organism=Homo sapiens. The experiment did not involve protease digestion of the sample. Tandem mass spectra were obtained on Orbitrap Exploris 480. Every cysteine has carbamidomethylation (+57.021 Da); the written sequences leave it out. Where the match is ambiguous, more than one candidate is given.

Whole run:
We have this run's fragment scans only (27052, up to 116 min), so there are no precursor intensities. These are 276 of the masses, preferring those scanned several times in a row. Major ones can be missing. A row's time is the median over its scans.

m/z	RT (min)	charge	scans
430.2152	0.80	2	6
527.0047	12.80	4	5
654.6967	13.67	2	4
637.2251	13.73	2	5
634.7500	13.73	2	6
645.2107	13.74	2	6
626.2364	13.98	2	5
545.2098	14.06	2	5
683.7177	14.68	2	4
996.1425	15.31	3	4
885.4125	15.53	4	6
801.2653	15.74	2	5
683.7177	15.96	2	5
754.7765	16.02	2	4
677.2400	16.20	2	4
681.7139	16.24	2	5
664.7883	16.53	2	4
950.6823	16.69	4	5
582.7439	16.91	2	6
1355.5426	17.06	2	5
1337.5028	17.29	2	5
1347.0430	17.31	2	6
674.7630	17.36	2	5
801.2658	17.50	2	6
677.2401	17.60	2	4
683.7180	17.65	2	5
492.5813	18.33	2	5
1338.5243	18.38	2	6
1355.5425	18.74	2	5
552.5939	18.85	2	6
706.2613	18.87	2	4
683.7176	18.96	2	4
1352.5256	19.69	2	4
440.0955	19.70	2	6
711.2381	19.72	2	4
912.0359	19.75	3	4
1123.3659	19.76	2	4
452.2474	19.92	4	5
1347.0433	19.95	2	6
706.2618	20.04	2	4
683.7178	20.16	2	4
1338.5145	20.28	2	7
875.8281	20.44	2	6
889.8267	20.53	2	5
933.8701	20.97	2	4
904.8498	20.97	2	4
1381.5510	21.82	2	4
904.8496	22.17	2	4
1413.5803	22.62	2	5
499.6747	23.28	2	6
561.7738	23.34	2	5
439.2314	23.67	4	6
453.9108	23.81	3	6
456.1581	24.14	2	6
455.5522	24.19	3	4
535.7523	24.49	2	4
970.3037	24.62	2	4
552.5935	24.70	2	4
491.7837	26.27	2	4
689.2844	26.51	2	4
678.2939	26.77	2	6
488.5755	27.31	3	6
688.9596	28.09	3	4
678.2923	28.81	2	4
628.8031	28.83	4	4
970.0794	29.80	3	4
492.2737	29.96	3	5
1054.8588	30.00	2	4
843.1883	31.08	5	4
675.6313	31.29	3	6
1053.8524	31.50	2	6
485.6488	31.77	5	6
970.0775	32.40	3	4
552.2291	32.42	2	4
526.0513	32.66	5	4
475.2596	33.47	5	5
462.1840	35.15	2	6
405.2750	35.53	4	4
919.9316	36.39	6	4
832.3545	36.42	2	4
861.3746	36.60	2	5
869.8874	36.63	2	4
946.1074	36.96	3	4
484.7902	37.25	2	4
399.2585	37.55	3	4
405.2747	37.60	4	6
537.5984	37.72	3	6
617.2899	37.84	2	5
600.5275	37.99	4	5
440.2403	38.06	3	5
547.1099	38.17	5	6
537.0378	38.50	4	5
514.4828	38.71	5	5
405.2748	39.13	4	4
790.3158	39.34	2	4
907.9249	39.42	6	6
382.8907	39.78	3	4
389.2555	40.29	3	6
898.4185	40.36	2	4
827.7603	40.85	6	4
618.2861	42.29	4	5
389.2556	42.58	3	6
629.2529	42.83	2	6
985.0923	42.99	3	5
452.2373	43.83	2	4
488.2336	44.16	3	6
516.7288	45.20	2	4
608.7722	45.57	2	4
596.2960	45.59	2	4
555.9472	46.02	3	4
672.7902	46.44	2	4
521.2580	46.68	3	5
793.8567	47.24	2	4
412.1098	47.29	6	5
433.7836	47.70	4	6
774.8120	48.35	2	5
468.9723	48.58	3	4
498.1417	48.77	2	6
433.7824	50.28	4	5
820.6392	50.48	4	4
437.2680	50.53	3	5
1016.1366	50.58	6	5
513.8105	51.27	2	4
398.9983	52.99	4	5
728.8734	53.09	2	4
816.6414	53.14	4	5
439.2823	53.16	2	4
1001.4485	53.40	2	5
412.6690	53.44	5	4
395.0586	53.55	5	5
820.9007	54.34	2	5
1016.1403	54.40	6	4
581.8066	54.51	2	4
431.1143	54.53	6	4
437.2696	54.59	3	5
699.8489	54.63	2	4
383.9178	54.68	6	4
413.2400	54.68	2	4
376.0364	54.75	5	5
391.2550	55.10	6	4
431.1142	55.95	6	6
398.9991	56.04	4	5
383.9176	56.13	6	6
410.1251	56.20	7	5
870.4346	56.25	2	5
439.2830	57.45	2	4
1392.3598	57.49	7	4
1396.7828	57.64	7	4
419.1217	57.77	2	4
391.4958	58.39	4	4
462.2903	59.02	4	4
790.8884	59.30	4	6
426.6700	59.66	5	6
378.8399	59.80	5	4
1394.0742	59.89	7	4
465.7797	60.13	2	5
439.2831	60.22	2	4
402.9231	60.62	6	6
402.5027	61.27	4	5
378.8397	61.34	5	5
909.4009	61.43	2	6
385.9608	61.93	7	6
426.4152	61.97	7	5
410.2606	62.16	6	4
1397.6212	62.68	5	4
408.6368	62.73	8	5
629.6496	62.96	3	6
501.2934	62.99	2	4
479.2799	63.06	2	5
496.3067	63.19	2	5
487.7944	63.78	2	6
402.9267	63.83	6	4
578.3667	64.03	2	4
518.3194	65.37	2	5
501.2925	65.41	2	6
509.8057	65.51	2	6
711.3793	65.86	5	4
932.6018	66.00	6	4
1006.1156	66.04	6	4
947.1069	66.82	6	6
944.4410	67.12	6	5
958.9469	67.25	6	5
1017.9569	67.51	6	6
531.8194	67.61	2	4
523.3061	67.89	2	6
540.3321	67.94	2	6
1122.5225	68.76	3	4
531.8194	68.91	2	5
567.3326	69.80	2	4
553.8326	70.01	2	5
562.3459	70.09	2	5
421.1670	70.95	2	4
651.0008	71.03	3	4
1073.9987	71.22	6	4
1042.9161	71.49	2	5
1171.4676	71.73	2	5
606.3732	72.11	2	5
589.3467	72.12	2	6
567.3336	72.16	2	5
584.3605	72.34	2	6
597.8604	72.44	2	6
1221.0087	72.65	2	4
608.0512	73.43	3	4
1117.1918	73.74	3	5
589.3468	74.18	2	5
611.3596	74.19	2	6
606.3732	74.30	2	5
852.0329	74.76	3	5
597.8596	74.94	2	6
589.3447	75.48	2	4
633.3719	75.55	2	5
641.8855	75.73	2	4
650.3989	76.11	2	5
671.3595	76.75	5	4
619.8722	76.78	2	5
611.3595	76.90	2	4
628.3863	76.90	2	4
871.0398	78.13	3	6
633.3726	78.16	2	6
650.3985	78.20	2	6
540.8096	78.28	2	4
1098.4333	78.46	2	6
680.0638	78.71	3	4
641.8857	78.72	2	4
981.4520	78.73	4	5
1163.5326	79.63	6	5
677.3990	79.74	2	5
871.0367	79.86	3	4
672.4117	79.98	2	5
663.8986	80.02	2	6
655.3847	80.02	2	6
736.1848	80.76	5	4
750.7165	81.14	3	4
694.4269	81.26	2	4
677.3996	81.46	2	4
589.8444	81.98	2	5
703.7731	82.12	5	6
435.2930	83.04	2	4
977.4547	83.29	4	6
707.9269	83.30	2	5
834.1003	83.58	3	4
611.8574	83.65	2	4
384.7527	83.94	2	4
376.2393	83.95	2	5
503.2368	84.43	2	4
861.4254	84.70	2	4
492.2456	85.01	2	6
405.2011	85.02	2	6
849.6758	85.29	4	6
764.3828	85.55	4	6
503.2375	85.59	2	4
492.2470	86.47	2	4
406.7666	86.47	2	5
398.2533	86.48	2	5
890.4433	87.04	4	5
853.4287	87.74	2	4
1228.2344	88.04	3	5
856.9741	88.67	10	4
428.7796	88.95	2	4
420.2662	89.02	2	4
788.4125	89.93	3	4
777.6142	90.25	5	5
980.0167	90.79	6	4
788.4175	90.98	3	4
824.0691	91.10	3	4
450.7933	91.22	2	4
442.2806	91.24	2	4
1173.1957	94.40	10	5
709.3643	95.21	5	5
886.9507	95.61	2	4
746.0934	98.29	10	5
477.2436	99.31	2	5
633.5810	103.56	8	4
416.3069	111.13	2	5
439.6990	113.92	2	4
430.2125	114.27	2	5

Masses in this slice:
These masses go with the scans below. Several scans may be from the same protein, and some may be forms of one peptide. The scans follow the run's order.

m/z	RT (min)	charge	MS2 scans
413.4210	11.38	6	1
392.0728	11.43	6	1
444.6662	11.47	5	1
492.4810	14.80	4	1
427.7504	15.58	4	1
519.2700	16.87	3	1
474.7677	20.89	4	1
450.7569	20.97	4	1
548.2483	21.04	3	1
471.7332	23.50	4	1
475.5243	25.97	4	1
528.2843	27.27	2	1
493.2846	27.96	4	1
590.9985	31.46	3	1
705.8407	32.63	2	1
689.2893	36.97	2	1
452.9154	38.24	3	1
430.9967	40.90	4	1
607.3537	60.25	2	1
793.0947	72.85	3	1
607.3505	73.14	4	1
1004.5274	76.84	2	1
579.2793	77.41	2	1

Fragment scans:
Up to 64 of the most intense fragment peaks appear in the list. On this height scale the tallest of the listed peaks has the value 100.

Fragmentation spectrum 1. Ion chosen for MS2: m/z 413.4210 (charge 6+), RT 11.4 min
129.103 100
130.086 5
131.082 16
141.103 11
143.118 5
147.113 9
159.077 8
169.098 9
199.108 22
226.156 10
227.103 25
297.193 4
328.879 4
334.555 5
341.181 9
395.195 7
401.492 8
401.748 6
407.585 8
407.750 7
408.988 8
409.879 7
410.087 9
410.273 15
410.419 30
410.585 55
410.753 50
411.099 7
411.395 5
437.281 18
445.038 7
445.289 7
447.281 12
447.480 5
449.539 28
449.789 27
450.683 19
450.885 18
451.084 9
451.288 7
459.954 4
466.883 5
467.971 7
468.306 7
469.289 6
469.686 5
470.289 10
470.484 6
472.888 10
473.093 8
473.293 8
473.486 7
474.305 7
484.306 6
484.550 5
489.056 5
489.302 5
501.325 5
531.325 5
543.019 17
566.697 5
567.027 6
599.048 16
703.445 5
Rank 1: PEPAKSAPAPKKGSKKAVTKAQKK, 90%
Protein: Histone H2B type 1-C/E/F/G/I (H2BC4, P62807) (or a close relative)
Assignments: 129.103 [y1-H2O], 130.086 [y1-NH3], 147.113 [y1], 199.108 [a2], 227.103 [b2], 297.193 [int. PAK], 334.555 [y9 3+], 341.181 [b7 2+], 395.195 [b4], 410.419 [precursor-H2O 6+], 410.585 [precursor-NH3 6+], 410.753 [precursor-NH3 6+ isotope], 437.281 [y8 2+], 467.971 [y13 3+], 468.306 [y13 3+ isotope], 474.305 [y4], 501.325 [y9 2+], 543.019 [y15 3+], 566.697 [y16 3+], 567.027 [y16 3+ isotope], 599.048 [y17 3+], 703.445 [y6]

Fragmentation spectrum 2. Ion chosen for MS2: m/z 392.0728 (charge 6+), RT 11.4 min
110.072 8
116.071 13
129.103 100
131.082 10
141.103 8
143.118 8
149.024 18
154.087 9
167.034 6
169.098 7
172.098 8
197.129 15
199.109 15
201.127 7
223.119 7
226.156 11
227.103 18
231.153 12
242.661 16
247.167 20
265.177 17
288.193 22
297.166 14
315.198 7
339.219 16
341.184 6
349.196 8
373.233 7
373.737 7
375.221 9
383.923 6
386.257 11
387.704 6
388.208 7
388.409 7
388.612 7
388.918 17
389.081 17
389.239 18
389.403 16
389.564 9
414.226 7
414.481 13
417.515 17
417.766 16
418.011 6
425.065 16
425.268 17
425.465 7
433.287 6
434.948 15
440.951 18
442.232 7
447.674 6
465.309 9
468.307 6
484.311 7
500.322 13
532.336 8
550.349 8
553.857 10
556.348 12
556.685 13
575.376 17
Relative to scan 1, this peptide measures about 128.09 Da lighter. Shared peaks include that scan's b2 and b7 2+. Moved by the same mass, divided by the ion's charge: scan 1's y8 2+ to 373.233 (y7 2+ here), y13 3+ to 425.268 (y12 3+ here), y15 3+ to 500.322 (y14 3+ here), y17 3+ to 556.348 (y16 3+ here).
Rank 1: PEPAKSAPAPKKGSKKAVTKAQK, 60% or none of these, 40%
Protein: Histone H2B type 1-C/E/F/G/I (H2BC4, P62807) (or a close relative), if the peptide is right
Assignments: 129.103 [y1-H2O], 199.109 [a2], 227.103 [b2], 341.184 [b7 2+], 373.233 [y7 2+], 389.239 [precursor-NH3 6+], 389.403 [precursor-NH3 6+ isotope], 425.268 [y12 3+], 500.322 [y14 3+], 556.348 [y16 3+], 556.685 [y16 3+ isotope]

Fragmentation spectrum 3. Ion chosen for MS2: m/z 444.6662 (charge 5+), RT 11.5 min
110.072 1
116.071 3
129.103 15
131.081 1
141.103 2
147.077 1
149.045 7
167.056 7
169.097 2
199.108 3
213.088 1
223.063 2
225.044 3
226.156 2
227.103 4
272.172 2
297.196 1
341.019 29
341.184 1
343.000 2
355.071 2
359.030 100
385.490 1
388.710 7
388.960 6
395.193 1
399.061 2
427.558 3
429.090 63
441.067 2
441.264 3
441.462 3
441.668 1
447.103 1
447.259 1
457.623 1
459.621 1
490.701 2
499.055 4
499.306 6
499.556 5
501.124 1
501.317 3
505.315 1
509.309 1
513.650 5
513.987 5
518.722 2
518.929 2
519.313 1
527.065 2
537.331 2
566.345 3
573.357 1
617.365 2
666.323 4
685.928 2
Compared with scan 1, this peptide measures about 256.19 Da lighter. Recurring here: scan 1's b2, b4 and b7 2+. Moved by the same mass, divided by the ion's charge: scan 1's y6 to 447.259 (y4 here), y15 3+ to 457.623 (y13 3+ here), y17 3+ to 513.650 (y15 3+ here).
Rank 1: PEPAKSAPAPKKGSKKAVTKAQ, 90%
Protein: Histone H2B type 1-C/E/F/G/I (H2BC4, P62807) (or a close relative)
Assignments: 147.077 [y1], 199.108 [a2], 227.103 [b2], 341.184 [b7 2+], 395.193 [b4], 441.067 [precursor-H2O 5+], 441.264 [precursor-NH3 5+], 441.462 [precursor-NH3 5+ isotope], 447.259 [y4], 457.623 [y13 3+], 509.309 [y10 2+], 513.650 [y15 3+], 513.987 [y15 3+ isotope], 537.331 [y16 3+], 566.345 [y17 3+], 573.357 [y11 2+], 617.365 [y6], 685.928 [y13 2+]

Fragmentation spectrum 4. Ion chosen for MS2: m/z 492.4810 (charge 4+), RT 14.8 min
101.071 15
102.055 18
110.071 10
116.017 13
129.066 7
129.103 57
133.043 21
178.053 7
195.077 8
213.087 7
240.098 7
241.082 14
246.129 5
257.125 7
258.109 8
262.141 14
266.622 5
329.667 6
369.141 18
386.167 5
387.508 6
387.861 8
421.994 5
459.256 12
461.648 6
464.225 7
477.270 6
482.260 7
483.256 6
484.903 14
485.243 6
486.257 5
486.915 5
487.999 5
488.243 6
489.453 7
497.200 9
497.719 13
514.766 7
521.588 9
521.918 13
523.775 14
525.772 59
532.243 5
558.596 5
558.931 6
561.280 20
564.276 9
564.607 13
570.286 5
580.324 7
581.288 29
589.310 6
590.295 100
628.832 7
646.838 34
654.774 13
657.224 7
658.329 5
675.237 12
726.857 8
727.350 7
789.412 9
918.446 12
Rank 1: EEQQCLESCRGISKKD, 99%
Protein: Kunitz-type protease inhibitor 1 (SPINT1, O43278)
Assignments: 101.071 [immonium Q], 102.055 [a1], 133.043 [immonium C(cam)], 240.098 [int. EQ-H2O], 241.082 [b2-H2O], 257.125 [int. QQ], 258.109 [int. EQ], 262.141 [y2], 369.141 [b3-H2O], 386.167 [int. EQQ], 459.256 [y4-H2O], 477.270 [y4], 482.260 [y8 2+], 484.903 [y12 3+], 497.200 [b4-H2O], 525.772 [y9 2+], 570.286 [y14 3+], 581.288 [y10-H2O 2+], 590.295 [y10 2+], 646.838 [y11 2+], 657.224 [b5-H2O], 675.237 [b5], 726.857 [y12 2+]

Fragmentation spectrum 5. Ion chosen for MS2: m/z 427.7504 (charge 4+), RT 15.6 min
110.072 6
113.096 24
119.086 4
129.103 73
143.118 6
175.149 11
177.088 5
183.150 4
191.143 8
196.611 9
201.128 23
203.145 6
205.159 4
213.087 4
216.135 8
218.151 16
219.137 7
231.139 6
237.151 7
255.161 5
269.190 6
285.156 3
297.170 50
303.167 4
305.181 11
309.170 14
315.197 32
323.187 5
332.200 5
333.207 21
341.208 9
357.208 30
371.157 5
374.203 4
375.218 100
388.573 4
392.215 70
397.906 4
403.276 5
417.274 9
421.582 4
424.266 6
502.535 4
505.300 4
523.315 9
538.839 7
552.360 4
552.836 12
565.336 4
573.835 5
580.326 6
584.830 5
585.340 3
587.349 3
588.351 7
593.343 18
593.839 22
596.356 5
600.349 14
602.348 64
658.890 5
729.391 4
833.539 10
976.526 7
Rank 1: KVLKQVHPDTGISSKA, 90%
Protein: Histone H2B type 1-C/E/F/G/I (H2BC4, P62807) (or a close relative)
Assignments: 110.072 [immonium H], 196.611 [y4 2+], 218.151 [y2], 285.156 [int. SSK-H2O], 303.167 [int. SSK], 305.181 [y3], 323.187 [y7-H2O 2+], 371.157 [int. PDTG], 374.203 [y4-H2O], 392.215 [y4], 417.274 [b7 2+], 505.300 [y5], 523.315 [b9 2+], 573.835 [b10 2+], 593.343 [b11-H2O 2+], 593.839 [b11-NH3 2+], 602.348 [b11 2+], 658.890 [b12 2+], 833.539 [b7]
Looks chimeric with: ARPVKEPRGLSA (3+), giving 177.088 [y2], 424.266 [b4], 552.360 [b5], 600.349 [y6], 729.391 [y7]

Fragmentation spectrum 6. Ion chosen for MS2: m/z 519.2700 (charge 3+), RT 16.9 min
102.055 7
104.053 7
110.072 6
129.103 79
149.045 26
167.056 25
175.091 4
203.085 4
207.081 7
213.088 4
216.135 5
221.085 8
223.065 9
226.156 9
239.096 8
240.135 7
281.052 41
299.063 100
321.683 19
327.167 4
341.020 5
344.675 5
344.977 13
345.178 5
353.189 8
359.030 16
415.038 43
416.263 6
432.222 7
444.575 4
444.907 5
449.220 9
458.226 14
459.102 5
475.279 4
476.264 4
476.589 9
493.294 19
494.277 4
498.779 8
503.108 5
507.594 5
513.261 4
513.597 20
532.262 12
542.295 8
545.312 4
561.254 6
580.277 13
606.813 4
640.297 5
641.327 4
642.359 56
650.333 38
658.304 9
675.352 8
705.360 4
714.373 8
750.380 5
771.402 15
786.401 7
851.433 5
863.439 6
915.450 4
Rank 1: KQVHPDTGISSKAMG, 99%
Protein: Histone H2B type 1-C/E/F/G/I (H2BC4, P62807) (or a close relative)
Assignments: 104.053 [immonium M], 110.072 [immonium H], 207.081 [y2], 240.135 [b2-NH3], 344.675 [b6-NH3 2+], 345.178 [int. GISS], 353.189 [b6 2+], 432.222 [b8 2+], 475.279 [b4-H2O], 476.264 [b4-NH3], 493.294 [b4], 513.261 [precursor-H2O 3+], 513.597 [precursor-NH3 3+], 532.262 [y11 2+], 580.277 [y6], 641.327 [y13-H2O 2+], 650.333 [y13 2+], 675.352 [b13 2+], 705.360 [b6], 750.380 [y8], 851.433 [y9], 863.439 [b8]

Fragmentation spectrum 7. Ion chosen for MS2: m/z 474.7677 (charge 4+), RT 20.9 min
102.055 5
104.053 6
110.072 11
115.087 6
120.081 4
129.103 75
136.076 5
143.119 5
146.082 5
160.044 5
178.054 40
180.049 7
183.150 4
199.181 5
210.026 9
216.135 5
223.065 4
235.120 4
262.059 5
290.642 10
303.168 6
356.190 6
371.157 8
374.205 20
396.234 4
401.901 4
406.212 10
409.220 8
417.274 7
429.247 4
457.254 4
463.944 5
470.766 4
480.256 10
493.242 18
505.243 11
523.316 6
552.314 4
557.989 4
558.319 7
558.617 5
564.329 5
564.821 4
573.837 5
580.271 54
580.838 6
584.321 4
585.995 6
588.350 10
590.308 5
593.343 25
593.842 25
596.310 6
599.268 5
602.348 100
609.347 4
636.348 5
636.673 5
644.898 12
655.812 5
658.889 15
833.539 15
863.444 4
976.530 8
Against scan 5, this peptide measures about 188.07 Da heavier. Shared peaks include scan 5's b7, b7 2+, b9 2+, b10 2+, b11 2+ and b12 2+. Moved by the same mass, divided by the ion's charge: scan 5's y2 to 406.212 (y4 here), y3 to 493.242 (y5 here), y4 to 580.271 (y6 here), y4 2+ to 290.642 (y6 2+ here).
Rank 1: KVLKQVHPDTGISSKAMG, 90%
Protein: Histone H2B type 1-C/E/F/G/I (H2BC4, P62807) (or a close relative)
Assignments: 104.053 [immonium M], 110.072 [immonium H], 216.135 [int. SK], 235.120 [int. HP], 290.642 [y6 2+], 303.168 [int. SSK], 371.157 [int. PDTG], 374.205 [int. SSKA], 401.901 [b11 3+], 406.212 [y4], 417.274 [b7 2+], 493.242 [y5], 523.316 [b9 2+], 573.837 [b10 2+], 580.271 [y6], 593.343 [b11-H2O 2+], 593.842 [b11-H2O 2+ isotope], 602.348 [b11 2+], 658.889 [b12 2+], 833.539 [b7]

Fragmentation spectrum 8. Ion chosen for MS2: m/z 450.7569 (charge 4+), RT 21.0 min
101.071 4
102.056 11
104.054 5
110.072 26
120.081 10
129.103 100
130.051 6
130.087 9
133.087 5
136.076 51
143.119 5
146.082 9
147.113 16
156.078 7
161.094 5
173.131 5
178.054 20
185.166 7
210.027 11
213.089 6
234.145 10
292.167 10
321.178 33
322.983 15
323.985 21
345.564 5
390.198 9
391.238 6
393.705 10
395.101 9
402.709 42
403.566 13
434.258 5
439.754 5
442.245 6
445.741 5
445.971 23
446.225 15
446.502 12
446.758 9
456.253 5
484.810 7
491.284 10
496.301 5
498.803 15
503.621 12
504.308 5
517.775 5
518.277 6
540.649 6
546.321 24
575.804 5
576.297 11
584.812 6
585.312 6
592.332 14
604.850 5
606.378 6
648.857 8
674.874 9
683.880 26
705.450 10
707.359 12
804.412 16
Rank 1: YKVLKQVHPDTGISSK, 99%
Protein: Histone H2B type 1-C/E/F/G/I (H2BC4, P62807) (or a close relative)
Assignments: 101.071 [immonium Q], 110.072 [immonium H], 129.103 [y1-H2O], 130.087 [y1-NH3], 136.076 [immonium Y], 147.113 [y1], 161.094 [y3 2+], 213.089 [int. PD], 234.145 [y2], 292.167 [b2], 321.178 [y3], 391.238 [b3], 393.705 [y8-H2O 2+], 402.709 [y8 2+], 403.566 [b10 3+], 434.258 [y4], 446.502 [precursor-NH3 4+], 456.253 [b12 3+], 491.284 [y5], 498.803 [b8 2+], 503.621 [y14 3+], 546.321 [y15 3+], 575.804 [y11-H2O 2+], 576.297 [y11-NH3 2+], 592.332 [y6], 604.850 [b10 2+], 648.857 [y12 2+], 674.874 [b12-H2O 2+], 683.880 [b12 2+], 707.359 [y7], 804.412 [y8]

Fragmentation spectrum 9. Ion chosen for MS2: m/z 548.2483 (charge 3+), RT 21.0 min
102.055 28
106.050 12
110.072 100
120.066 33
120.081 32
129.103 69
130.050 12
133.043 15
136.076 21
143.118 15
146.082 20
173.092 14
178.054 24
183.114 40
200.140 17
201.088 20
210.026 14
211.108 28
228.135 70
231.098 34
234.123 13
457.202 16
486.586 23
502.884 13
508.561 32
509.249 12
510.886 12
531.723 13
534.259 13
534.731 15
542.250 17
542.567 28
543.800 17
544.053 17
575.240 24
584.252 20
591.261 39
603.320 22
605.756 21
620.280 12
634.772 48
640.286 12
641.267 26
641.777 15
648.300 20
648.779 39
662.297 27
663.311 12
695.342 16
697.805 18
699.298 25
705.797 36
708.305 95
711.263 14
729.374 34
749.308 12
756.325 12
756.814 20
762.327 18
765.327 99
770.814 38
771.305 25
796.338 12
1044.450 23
Rank 1: LNFSHGTHEYHAET, 99%
Protein: Pyruvate kinase PKM (PKM, P14618)
Assignments: 102.055 [y1-H2O], 110.072 [immonium H], 120.066 [y1], 120.081 [immonium F], 136.076 [immonium Y], 173.092 [int. AE-CO], 200.140 [a2], 201.088 [int. AE], 211.108 [b2-NH3], 228.135 [b2], 231.098 [y2-H2O], 457.202 [y4], 542.250 [precursor-H2O 3+], 542.567 [precursor-NH3 3+], 591.261 [y10 2+], 620.280 [y5], 634.772 [y11 2+], 662.297 [b11 2+], 697.805 [b12 2+], 699.298 [y12-H2O 2+], 708.305 [y12 2+], 749.308 [y6], 756.325 [y13-H2O 2+], 756.814 [y13-NH3 2+], 762.327 [b13 2+], 765.327 [y13 2+], 1044.450 [y9]

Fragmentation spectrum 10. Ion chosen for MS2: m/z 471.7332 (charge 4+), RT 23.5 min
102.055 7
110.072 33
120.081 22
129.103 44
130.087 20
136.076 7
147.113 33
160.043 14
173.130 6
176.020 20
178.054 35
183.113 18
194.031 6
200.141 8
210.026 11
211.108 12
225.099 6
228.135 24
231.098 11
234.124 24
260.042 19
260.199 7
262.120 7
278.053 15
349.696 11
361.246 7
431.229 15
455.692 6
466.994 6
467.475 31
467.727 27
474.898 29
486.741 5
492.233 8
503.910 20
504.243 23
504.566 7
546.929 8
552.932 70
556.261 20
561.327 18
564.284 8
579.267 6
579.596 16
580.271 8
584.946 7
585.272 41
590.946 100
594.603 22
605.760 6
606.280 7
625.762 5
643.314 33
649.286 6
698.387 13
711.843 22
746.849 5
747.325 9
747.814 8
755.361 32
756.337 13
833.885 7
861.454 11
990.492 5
Relative to scan 9, this peptide measures about 241.18 Da heavier. Recurring here: that scan's b2. Shifted by that mass, divided by the ion's charge: scan 9's y1 to 361.246 (y3 here), y4 to 698.387 (y6 here), y5 to 861.454 (y7 here), y6 to 990.492 (y8 here), y10 2+ to 711.843 (y12 2+ here).
Rank 1: LNFSHGTHEYHAETIK, 99%
Protein: Pyruvate kinase PKM (PKM, P14618)
Assignments: 102.055 [immonium E], 110.072 [immonium H], 120.081 [immonium F], 129.103 [y1-H2O], 130.087 [y1-NH3], 136.076 [immonium Y], 147.113 [y1], 200.141 [a2], 211.108 [b2-NH3], 225.099 [int. SH], 228.135 [b2], 231.098 [int. ET], 234.124 [int. NF-CO], 260.199 [y2], 262.120 [int. NF], 349.696 [y6 2+], 361.246 [y3], 431.229 [y7 2+], 467.475 [precursor-NH3 4+], 467.727 [precursor-NH3 4+ isotope], 474.898 [y12 3+], 486.741 [y8-H2O 2+], 503.910 [y13 3+], 504.243 [y13 3+ isotope], 552.932 [y14 3+], 561.327 [y5], 564.284 [y9 2+], 590.946 [y15 3+], 643.314 [y11 2+], 698.387 [y6], 711.843 [y12 2+], 746.849 [y13-NH3 2+], 755.361 [y13 2+], 861.454 [y7], 990.492 [y8]

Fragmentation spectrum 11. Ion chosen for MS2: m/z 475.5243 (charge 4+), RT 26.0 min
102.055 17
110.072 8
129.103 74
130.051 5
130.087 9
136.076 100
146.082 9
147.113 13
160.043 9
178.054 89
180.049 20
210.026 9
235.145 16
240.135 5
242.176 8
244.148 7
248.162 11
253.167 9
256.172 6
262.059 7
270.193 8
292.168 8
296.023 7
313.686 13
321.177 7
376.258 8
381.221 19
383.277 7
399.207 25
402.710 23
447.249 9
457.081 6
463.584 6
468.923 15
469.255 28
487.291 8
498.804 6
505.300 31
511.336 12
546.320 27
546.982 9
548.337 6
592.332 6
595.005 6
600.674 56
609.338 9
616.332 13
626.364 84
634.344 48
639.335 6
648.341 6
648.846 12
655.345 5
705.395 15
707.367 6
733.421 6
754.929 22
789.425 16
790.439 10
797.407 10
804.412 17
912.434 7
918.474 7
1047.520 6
Compared with scan 8, this peptide measures about 99.07 Da heavier. Recurring here: that scan's y1, y3, y6, y7, y8, y8 2+, y12 2+ and y15 3+. Shifted by that mass, divided by the ion's charge: that scan's b8 2+ to 548.337 (b9 2+ here), b12 2+ to 733.421 (b13 2+ here).
Rank 1: VYKVLKQVHPDTGISSK, 99%
Protein: Histone H2B type 1-C/E/F/G/I (H2BC4, P62807) (or a close relative)
Assignments: 110.072 [immonium H], 129.103 [y1-H2O], 130.087 [y1-NH3], 136.076 [immonium Y], 147.113 [y1], 235.145 [a2], 321.177 [y3], 402.710 [y8 2+], 546.320 [y15 3+], 548.337 [b9 2+], 592.332 [y6], 600.674 [y16 3+], 648.846 [y12 2+], 705.395 [y13 2+], 707.367 [y7], 733.421 [b13 2+], 754.929 [y14 2+], 804.412 [y8]

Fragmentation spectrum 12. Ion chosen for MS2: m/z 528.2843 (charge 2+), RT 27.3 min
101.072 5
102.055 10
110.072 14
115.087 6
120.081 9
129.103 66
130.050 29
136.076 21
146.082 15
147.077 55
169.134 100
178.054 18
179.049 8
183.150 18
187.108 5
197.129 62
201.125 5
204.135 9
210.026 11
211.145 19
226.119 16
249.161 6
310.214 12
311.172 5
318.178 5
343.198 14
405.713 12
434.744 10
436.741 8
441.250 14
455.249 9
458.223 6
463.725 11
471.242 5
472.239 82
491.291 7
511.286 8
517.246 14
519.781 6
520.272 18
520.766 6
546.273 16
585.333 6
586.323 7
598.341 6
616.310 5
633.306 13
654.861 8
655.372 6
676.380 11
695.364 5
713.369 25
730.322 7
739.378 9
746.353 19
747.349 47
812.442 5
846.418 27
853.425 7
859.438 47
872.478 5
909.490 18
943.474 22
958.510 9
Rank 1: PVLCKDPVQ, 99%
Protein: Pyruvate kinase PKM (PKM, P14618)
Assignments: 101.072 [immonium Q], 130.050 [y1-NH3], 147.077 [y1], 169.134 [a2], 197.129 [b2], 310.214 [b3], 343.198 [y3], 405.713 [b7 2+], 455.249 [b8 2+], 458.223 [y4], 471.242 [y8-NH3 2+], 517.246 [int. LCKD], 586.323 [y5], 598.341 [b5], 695.364 [b6-H2O], 713.369 [b6], 746.353 [y6], 859.438 [y7], 909.490 [b8], 958.510 [y8]

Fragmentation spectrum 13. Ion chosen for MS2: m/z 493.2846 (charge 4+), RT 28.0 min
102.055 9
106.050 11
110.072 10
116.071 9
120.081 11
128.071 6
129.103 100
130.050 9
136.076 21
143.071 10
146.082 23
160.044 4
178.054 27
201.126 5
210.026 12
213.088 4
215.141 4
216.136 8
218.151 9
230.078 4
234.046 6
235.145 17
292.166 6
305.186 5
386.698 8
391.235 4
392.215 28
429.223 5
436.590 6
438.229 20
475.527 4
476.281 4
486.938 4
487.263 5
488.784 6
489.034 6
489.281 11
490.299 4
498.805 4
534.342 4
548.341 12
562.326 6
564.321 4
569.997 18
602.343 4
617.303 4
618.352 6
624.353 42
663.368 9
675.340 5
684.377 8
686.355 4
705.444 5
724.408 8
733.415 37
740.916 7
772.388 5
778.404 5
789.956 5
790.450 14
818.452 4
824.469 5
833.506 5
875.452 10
Relative to scan 11, the neutral mass is about 71.04 Da heavier. Recurring here: that scan's b9 2+ and b13 2+. Shifted by that mass: that scan's y1 to 218.151 (y2 here), y3 to 392.215 (y4 here), y6 to 663.368 (y7 here), y7 to 778.404 (y8 here), y8 to 875.452 (y9 here).
Rank 1: VYKVLKQVHPDTGISSKA, 99%
Protein: Histone H2B type 1-C/E/F/G/I (H2BC4, P62807) (or a close relative)
Assignments: 110.072 [immonium H], 136.076 [immonium Y], 201.126 [y2-NH3], 213.088 [int. PD], 216.136 [int. SK], 218.151 [y2], 235.145 [a2], 292.166 [int. YK], 305.186 [y3], 391.235 [b3], 392.215 [y4], 429.223 [y9-H2O 2+], 436.590 [b11 3+], 438.229 [y9 2+], 488.784 [precursor-H2O 4+], 489.034 [precursor-NH3 4+], 489.281 [b13 3+], 490.299 [b4], 548.341 [b9 2+], 562.326 [y6], 569.997 [y16 3+], 624.353 [y17 3+], 663.368 [y7], 684.377 [y13 2+], 724.408 [b13-H2O 2+], 733.415 [b13 2+], 740.916 [y14 2+], 778.404 [y8], 789.956 [b14 2+], 790.450 [y15 2+], 824.469 [b15-H2O 2+], 875.452 [y9]

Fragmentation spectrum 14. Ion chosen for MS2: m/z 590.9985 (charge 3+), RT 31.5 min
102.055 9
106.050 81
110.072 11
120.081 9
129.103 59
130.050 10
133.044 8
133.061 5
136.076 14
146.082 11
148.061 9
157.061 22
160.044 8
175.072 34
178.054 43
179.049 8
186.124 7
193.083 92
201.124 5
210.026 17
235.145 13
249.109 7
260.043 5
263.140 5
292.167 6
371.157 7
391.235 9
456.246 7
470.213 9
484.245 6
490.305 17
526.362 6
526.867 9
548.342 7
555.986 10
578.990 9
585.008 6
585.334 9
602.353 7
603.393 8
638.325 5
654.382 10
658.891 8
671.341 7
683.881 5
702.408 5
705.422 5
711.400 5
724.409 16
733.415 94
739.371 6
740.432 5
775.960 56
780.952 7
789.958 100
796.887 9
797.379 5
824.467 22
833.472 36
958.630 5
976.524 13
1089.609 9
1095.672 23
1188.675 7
Relative to scan 11, this peptide measures about 128.09 Da lighter. Recurring here: scan 11's b9 2+ and b13 2+. Shifted by that mass: scan 11's y3 to 193.083 (y2 here).
Rank 1: VYKVLKQVHPDTGISS, 99%
Protein: Histone H2B type 1-C/E/F/G/I (H2BC4, P62807) (or a close relative)
Assignments: 106.050 [y1], 110.072 [immonium H], 136.076 [immonium Y], 175.072 [y2-H2O], 193.083 [y2], 201.124 [int. IS], 235.145 [a2], 263.140 [b2], 292.167 [int. YK], 371.157 [int. PDTG], 391.235 [b3], 484.245 [int. PDTGI], 490.305 [b4], 548.342 [b9 2+], 603.393 [b5], 654.382 [b11 2+], 724.409 [b13-H2O 2+], 733.415 [b13 2+], 780.952 [b14-H2O 2+], 789.958 [b14 2+], 824.467 [b15-H2O 2+], 833.472 [b15 2+], 1095.672 [b9]

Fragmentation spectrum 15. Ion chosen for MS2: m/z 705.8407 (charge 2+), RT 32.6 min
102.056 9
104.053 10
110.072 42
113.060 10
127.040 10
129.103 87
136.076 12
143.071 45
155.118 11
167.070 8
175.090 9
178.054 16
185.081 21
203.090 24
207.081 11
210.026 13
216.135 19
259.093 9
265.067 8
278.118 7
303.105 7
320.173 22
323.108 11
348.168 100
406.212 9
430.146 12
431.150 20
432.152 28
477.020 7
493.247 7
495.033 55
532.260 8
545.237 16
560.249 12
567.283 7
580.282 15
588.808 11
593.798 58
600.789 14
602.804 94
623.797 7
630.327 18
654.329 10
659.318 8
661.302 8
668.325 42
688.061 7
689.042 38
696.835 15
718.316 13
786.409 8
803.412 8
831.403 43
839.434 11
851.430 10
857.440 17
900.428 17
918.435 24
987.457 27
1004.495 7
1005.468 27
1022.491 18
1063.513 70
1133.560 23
Against scan 6, this peptide measures about 145.12 Da lighter. Recurring here: scan 6's y2, y6, y9 and y11 2+. Moved by the same mass, divided by the ion's charge: scan 6's b4 to 348.168 (b3 here), b6 to 560.249 (b5 here), b8 to 718.316 (b7 here), b13 2+ to 602.804 (b12 2+ here).
Rank 1: [Gln->pyro-Glu]-QVHPDTGISSKAMG, 99%
Protein: Histone H2B type 1-C/E/F/G/I (H2BC4, P62807) (or a close relative)
Assignments: 104.053 [immonium M], 110.072 [immonium H], 207.081 [y2], 216.135 [int. SK], 278.118 [y3], 320.173 [a3], 348.168 [b3], 406.212 [y4], 493.247 [y5], 532.260 [y11 2+], 560.249 [b5], 567.283 [b11 2+], 580.282 [y6], 593.798 [b12-H2O 2+], 600.789 [y12 2+], 602.804 [b12 2+], 659.318 [b13-H2O 2+], 661.302 [b6], 668.325 [b13 2+], 696.835 [precursor-H2O 2+], 718.316 [b7], 803.412 [a8], 831.403 [b8], 851.430 [y9], 900.428 [b9-H2O], 918.435 [b9], 987.457 [b10-H2O], 1005.468 [b10], 1063.513 [y11], 1133.560 [b11]

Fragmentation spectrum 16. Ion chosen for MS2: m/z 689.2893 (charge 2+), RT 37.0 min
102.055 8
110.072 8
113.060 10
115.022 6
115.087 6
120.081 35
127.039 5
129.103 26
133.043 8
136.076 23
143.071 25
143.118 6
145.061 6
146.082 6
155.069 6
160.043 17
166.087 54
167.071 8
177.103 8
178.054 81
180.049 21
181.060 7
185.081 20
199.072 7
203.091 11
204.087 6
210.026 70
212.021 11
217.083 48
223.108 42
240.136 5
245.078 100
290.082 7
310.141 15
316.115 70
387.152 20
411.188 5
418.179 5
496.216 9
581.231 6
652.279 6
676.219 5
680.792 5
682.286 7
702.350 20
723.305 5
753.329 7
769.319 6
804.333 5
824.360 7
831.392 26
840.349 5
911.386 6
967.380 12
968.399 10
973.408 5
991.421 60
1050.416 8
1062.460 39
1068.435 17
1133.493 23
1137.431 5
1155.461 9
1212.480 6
Rank 1: DEAACEKYTSGF, 99%
Protein: Kunitz-type protease inhibitor 1 (SPINT1, O43278)
Assignments: 102.055 [immonium E], 120.081 [immonium F], 133.043 [immonium C(cam)], 136.076 [immonium Y], 145.061 [int. SG], 166.087 [y1], 217.083 [a2], 223.108 [y2], 245.078 [b2], 290.082 [int. CE], 310.141 [y3], 316.115 [b3], 387.152 [b4], 411.188 [y4], 418.179 [int. CEK], 496.216 [y8 2+], 702.350 [y6], 831.392 [y7], 967.380 [b8], 973.408 [y8-H2O], 991.421 [y8], 1050.416 [b9-H2O], 1062.460 [y9], 1068.435 [b9], 1133.493 [y10], 1155.461 [b10], 1212.480 [b11]

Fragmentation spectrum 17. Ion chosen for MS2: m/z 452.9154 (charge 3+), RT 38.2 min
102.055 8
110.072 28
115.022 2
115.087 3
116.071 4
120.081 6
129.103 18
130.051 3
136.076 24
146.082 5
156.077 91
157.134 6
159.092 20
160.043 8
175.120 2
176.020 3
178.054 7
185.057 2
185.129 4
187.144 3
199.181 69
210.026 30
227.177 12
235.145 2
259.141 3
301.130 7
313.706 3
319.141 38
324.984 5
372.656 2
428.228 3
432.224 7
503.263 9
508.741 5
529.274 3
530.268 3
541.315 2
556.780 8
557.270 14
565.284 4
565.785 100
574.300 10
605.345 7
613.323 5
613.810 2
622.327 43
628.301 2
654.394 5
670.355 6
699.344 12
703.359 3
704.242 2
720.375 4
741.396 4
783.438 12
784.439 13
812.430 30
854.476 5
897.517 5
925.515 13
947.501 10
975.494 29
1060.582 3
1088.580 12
Rank 1: LIAREAEAAIYH, 99%
Protein: Pyruvate kinase PKM (PKM, P14618)
Assignments: 102.055 [immonium E], 110.072 [immonium H], 136.076 [immonium Y], 156.077 [y1], 157.134 [int. IA-CO], 185.129 [int. IA], 199.181 [a2], 227.177 [b2], 301.130 [y2-H2O], 319.141 [y2], 428.228 [int. AREA], 432.224 [y3], 503.263 [y4], 530.268 [y9 2+], 556.780 [y10-H2O 2+], 557.270 [y10-NH3 2+], 565.785 [y10 2+], 574.300 [y5], 613.323 [y11-H2O 2+], 613.810 [y11-NH3 2+], 622.327 [y11 2+], 654.394 [b6], 783.438 [b7], 854.476 [b8], 897.517 [a9], 925.515 [b9]

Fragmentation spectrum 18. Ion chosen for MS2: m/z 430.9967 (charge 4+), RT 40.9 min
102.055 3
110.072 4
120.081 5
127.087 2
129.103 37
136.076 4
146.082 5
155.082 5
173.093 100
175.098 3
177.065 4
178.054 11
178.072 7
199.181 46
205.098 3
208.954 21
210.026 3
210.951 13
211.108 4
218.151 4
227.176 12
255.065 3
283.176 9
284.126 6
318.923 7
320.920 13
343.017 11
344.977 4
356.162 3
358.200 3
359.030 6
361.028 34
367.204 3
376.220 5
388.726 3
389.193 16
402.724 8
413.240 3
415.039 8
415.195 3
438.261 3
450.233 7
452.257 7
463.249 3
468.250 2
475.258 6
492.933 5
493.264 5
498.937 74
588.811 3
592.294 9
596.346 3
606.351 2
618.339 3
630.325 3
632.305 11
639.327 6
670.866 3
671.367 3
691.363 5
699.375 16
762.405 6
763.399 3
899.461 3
Rank 1: LLPGELAKHAVSEGTKA, 99%
Protein: Histone H2B type 1-C/E/F/G/I (H2BC4, P62807) (or a close relative)
Assignments: 102.055 [immonium E], 110.072 [immonium H], 199.181 [a2], 218.151 [y2], 227.176 [b2], 284.126 [int. PGE], 376.220 [y4], 402.724 [y16 4+], 450.233 [y9 2+], 468.250 [int. PGELA], 498.937 [y15 3+], 592.294 [y6], 596.346 [int. PGELAK], 670.866 [y13 2+], 671.367 [y13 2+ isotope], 691.363 [y7], 699.375 [y14 2+], 762.405 [y8], 899.461 [y9]

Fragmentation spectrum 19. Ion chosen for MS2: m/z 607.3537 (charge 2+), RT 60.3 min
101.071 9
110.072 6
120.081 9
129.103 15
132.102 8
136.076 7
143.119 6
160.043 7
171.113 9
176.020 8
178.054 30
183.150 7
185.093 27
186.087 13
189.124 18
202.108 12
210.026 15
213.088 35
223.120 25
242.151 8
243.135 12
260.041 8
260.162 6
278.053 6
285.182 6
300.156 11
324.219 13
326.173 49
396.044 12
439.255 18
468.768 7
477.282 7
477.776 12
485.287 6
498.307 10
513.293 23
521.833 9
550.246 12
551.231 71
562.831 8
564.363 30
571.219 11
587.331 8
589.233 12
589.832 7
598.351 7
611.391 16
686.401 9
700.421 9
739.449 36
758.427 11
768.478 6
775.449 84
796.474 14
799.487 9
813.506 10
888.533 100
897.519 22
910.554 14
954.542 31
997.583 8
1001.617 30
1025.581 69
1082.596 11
Rank 1: DPILYRPVAVA, 99%
Protein: Pyruvate kinase PKM (PKM, P14618)
Assignments: 136.076 [immonium Y], 171.113 [y2-H2O], 185.093 [a2], 189.124 [y2], 213.088 [b2], 242.151 [y3-H2O], 260.162 [y3], 326.173 [b3], 439.255 [b4], 468.768 [b8-H2O 2+], 477.776 [b8 2+], 513.293 [b9 2+], 562.831 [b10 2+], 598.351 [precursor-H2O 2+], 758.427 [b6], 775.449 [y7], 888.533 [y8], 954.542 [b8], 997.583 [a9], 1001.617 [y9], 1025.581 [b9]

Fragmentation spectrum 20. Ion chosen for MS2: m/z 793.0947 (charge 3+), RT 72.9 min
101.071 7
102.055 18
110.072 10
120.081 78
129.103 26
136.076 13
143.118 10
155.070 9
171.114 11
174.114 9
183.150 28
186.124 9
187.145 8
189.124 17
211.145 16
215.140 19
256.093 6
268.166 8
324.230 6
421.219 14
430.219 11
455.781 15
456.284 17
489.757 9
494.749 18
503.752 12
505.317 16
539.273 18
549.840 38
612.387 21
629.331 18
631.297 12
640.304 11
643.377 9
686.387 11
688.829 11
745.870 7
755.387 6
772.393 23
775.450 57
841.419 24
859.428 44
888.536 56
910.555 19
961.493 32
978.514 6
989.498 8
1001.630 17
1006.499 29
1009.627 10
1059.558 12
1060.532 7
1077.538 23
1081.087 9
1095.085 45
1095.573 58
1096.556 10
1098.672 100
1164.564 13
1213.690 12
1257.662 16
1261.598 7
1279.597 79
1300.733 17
Relative to scan 19, this peptide measures about 1163.57 Da heavier. Shared peaks include scan 19's y2, y7 and y8. Shifted by that mass, divided by the ion's charge: that scan's b8 2+ to 1059.558 (b19 2+ here), b9 2+ to 1095.085 (b20 2+ here).
Rank 1: NVRTATESFASDPILYRPVAVA, 99%
Protein: Pyruvate kinase PKM (PKM, P14618)
Assignments: 102.055 [immonium E], 120.081 [immonium F], 136.076 [immonium Y], 171.114 [y2-H2O], 183.150 [int. PI-CO], 186.124 [a2], 189.124 [y2], 211.145 [int. PI], 268.166 [int. PVA], 324.230 [int. PIL], 430.219 [b8 2+], 456.284 [y5], 494.749 [b9-H2O 2+], 503.752 [b9 2+], 539.273 [b10 2+], 549.840 [y10 2+], 612.387 [y6], 631.297 [b12-H2O 2+], 640.304 [b12 2+], 686.387 [y13 2+], 688.829 [b13 2+], 772.393 [b7], 775.450 [y7], 841.419 [b8-H2O], 859.428 [b8], 888.536 [y8], 961.493 [b17 2+], 1006.499 [b9], 1059.558 [b19 2+], 1077.538 [b10], 1095.085 [b20 2+], 1098.672 [y10], 1164.564 [b11], 1213.690 [y11], 1279.597 [b12], 1300.733 [y12]

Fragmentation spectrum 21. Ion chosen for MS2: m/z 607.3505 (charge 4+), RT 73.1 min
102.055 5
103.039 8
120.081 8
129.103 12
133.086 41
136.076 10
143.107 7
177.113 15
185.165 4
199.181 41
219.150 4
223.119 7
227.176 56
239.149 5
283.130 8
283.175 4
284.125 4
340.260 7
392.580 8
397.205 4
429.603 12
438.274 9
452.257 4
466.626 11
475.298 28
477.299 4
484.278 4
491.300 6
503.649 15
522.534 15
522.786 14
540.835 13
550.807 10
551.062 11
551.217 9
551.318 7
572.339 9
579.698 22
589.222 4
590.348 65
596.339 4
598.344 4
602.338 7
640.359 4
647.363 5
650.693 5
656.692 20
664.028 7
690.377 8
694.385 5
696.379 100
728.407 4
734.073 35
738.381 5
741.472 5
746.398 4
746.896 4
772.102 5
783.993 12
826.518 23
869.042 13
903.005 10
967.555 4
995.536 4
Rank 1: LLLPGELAKHAVSEGTKAVTKYT, 90%
Protein: Histone H2B type 1-C/E/F/G/I (H2BC4, P62807) (or a close relative)
Assignments: 102.055 [y1-H2O], 136.076 [immonium Y], 199.181 [a2], 227.176 [b2], 283.130 [y2], 284.125 [int. PGE], 340.260 [b3], 522.534 [y20 4+], 522.786 [y20 4+ isotope], 550.807 [y21 4+], 551.062 [y21 4+ isotope], 551.318 [y21 4+ 2nd isotope], 596.339 [int. PGELAK], 664.028 [y19 3+], 696.379 [y20 3+], 734.073 [y21 3+], 746.398 [y14 2+], 746.896 [y14 2+ isotope], 995.536 [y19 2+]

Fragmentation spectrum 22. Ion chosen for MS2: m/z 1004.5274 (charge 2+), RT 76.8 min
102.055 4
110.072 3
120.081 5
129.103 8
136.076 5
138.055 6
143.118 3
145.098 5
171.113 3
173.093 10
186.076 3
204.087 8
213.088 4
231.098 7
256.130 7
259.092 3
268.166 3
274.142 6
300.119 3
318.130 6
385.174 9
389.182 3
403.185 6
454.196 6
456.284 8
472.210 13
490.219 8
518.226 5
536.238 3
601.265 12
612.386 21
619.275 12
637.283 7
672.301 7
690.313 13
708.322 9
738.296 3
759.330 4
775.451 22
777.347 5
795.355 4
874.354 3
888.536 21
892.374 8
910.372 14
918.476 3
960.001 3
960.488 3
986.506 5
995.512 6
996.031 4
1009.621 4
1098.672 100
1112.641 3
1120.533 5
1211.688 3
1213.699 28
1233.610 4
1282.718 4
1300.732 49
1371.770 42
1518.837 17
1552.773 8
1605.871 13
Relative to scan 20, the neutral mass is about 369.22 Da lighter. Shared peaks include that scan's y5, y6, y7, y8, y10, y11 and y12. Moved by the same mass: scan 20's b9 to 637.283 (b6 here), b10 to 708.322 (b7 here), b11 to 795.355 (b8 here).
Rank 1: TATESFASDPILYRPVAVA, 99%
Protein: Pyruvate kinase PKM (PKM, P14618)
Assignments: 102.055 [immonium E], 120.081 [immonium F], 136.076 [immonium Y], 145.098 [a2], 171.113 [y2-H2O], 173.093 [b2], 213.088 [int. DP], 231.098 [int. TE], 256.130 [b3-H2O], 268.166 [int. PVA], 274.142 [b3], 300.119 [int. SDP], 318.130 [int. TES], 385.174 [b4-H2O], 403.185 [b4], 456.284 [y5], 472.210 [b5-H2O], 490.219 [b5], 612.386 [y6], 619.275 [b6-H2O], 637.283 [b6], 690.313 [b7-H2O], 708.322 [b7], 775.451 [y7], 777.347 [b8-H2O], 795.355 [b8], 888.536 [y8], 892.374 [b9-H2O], 918.476 [y17 2+], 960.001 [b18 2+], 1098.672 [y10], 1213.699 [y11], 1233.610 [b12], 1282.718 [y12-H2O], 1300.732 [y12], 1371.770 [y13], 1518.837 [y14], 1552.773 [b14], 1605.871 [y15]

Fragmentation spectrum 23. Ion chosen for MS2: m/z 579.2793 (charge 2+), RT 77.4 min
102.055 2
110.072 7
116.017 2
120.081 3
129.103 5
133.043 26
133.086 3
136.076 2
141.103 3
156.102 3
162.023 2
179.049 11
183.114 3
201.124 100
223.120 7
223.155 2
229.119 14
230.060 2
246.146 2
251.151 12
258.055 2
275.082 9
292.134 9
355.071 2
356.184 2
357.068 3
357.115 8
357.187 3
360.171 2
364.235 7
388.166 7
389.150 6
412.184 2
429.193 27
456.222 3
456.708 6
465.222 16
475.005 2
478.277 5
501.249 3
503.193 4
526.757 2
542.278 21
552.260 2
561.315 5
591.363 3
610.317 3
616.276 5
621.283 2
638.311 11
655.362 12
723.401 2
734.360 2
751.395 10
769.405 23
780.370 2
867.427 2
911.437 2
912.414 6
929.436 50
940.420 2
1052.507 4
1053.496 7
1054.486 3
Rank 1: DICNILHLC, 99%
Protein: Nucleolar protein 58 (NOP58, Q9Y2X3)
Assignments: 110.072 [immonium H], 133.043 [immonium C(cam)], 179.049 [y1], 201.124 [a2], 223.155 [int. LH-CO], 229.119 [b2], 251.151 [int. LH], 275.082 [int. CN], 292.134 [y2], 364.235 [int. ILH], 388.166 [int. ICN], 389.150 [b3], 429.193 [y3], 456.708 [y7-NH3 2+], 465.222 [y7 2+], 478.277 [int. NILH], 501.249 [int. ICNI], 503.193 [b4], 542.278 [y4], 616.276 [b5], 655.362 [y5], 769.405 [y6], 912.414 [y7-NH3], 929.436 [y7]

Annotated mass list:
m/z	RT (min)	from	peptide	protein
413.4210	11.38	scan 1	PEPAKSAPAPKKGSKKAVTKAQKK	H2BC4 (or a close relative)
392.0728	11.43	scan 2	PEPAKSAPAPKKGSKKAVTKAQK (uncertain)	H2BC4 (or a close relative), if the peptide is right
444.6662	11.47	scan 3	PEPAKSAPAPKKGSKKAVTKAQ	H2BC4 (or a close relative)
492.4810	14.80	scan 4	EEQQCLESCRGISKKD	SPINT1
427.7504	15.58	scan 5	KVLKQVHPDTGISSKA	H2BC4 (or a close relative)
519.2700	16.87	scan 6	KQVHPDTGISSKAMG	H2BC4 (or a close relative)
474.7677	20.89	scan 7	KVLKQVHPDTGISSKAMG	H2BC4 (or a close relative)
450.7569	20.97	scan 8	YKVLKQVHPDTGISSK	H2BC4 (or a close relative)
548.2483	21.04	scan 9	LNFSHGTHEYHAET	PKM
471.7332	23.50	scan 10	LNFSHGTHEYHAETIK	PKM
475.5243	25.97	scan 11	VYKVLKQVHPDTGISSK	H2BC4 (or a close relative)
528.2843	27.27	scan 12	PVLCKDPVQ	PKM
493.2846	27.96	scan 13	VYKVLKQVHPDTGISSKA	H2BC4 (or a close relative)
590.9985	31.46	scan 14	VYKVLKQVHPDTGISS	H2BC4 (or a close relative)
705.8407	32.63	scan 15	[Gln->pyro-Glu]-QVHPDTGISSKAMG	H2BC4 (or a close relative)
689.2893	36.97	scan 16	DEAACEKYTSGF	SPINT1
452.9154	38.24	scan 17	LIAREAEAAIYH	PKM
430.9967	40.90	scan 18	LLPGELAKHAVSEGTKA	H2BC4 (or a close relative)
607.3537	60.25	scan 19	DPILYRPVAVA	PKM
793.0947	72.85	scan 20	NVRTATESFASDPILYRPVAVA	PKM
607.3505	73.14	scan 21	LLLPGELAKHAVSEGTKAVTKYT	H2BC4 (or a close relative)
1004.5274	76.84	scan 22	TATESFASDPILYRPVAVA	PKM
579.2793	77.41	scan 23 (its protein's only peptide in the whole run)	DICNILHLC	NOP58 (rests on one peptide)

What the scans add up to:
- Scans 1, 3, 5, 6, 7, 8, 11, 13, 14, 15, 18 and 21: 12 peptides of Histone H2B type 1-C/E/F/G/I (H2BC4, P62807). These scans cover residues 2-25, 42-61 and 101-123 of its 126 residues. Each could also come from a close relative. Scan 2 may belong here too.
- Scans 4 and 16: 2 peptides of Kunitz-type protease inhibitor 1 (SPINT1, O43278). These scans cover residues 365-376 and 433-448 of its 529 residues.
- Scans 9, 10, 12, 17, 19, 20 and 22: 7 peptides of Pyruvate kinase PKM (PKM, P14618). These scans cover residues 74-111, 380-391 and 471-479 of its 531 residues.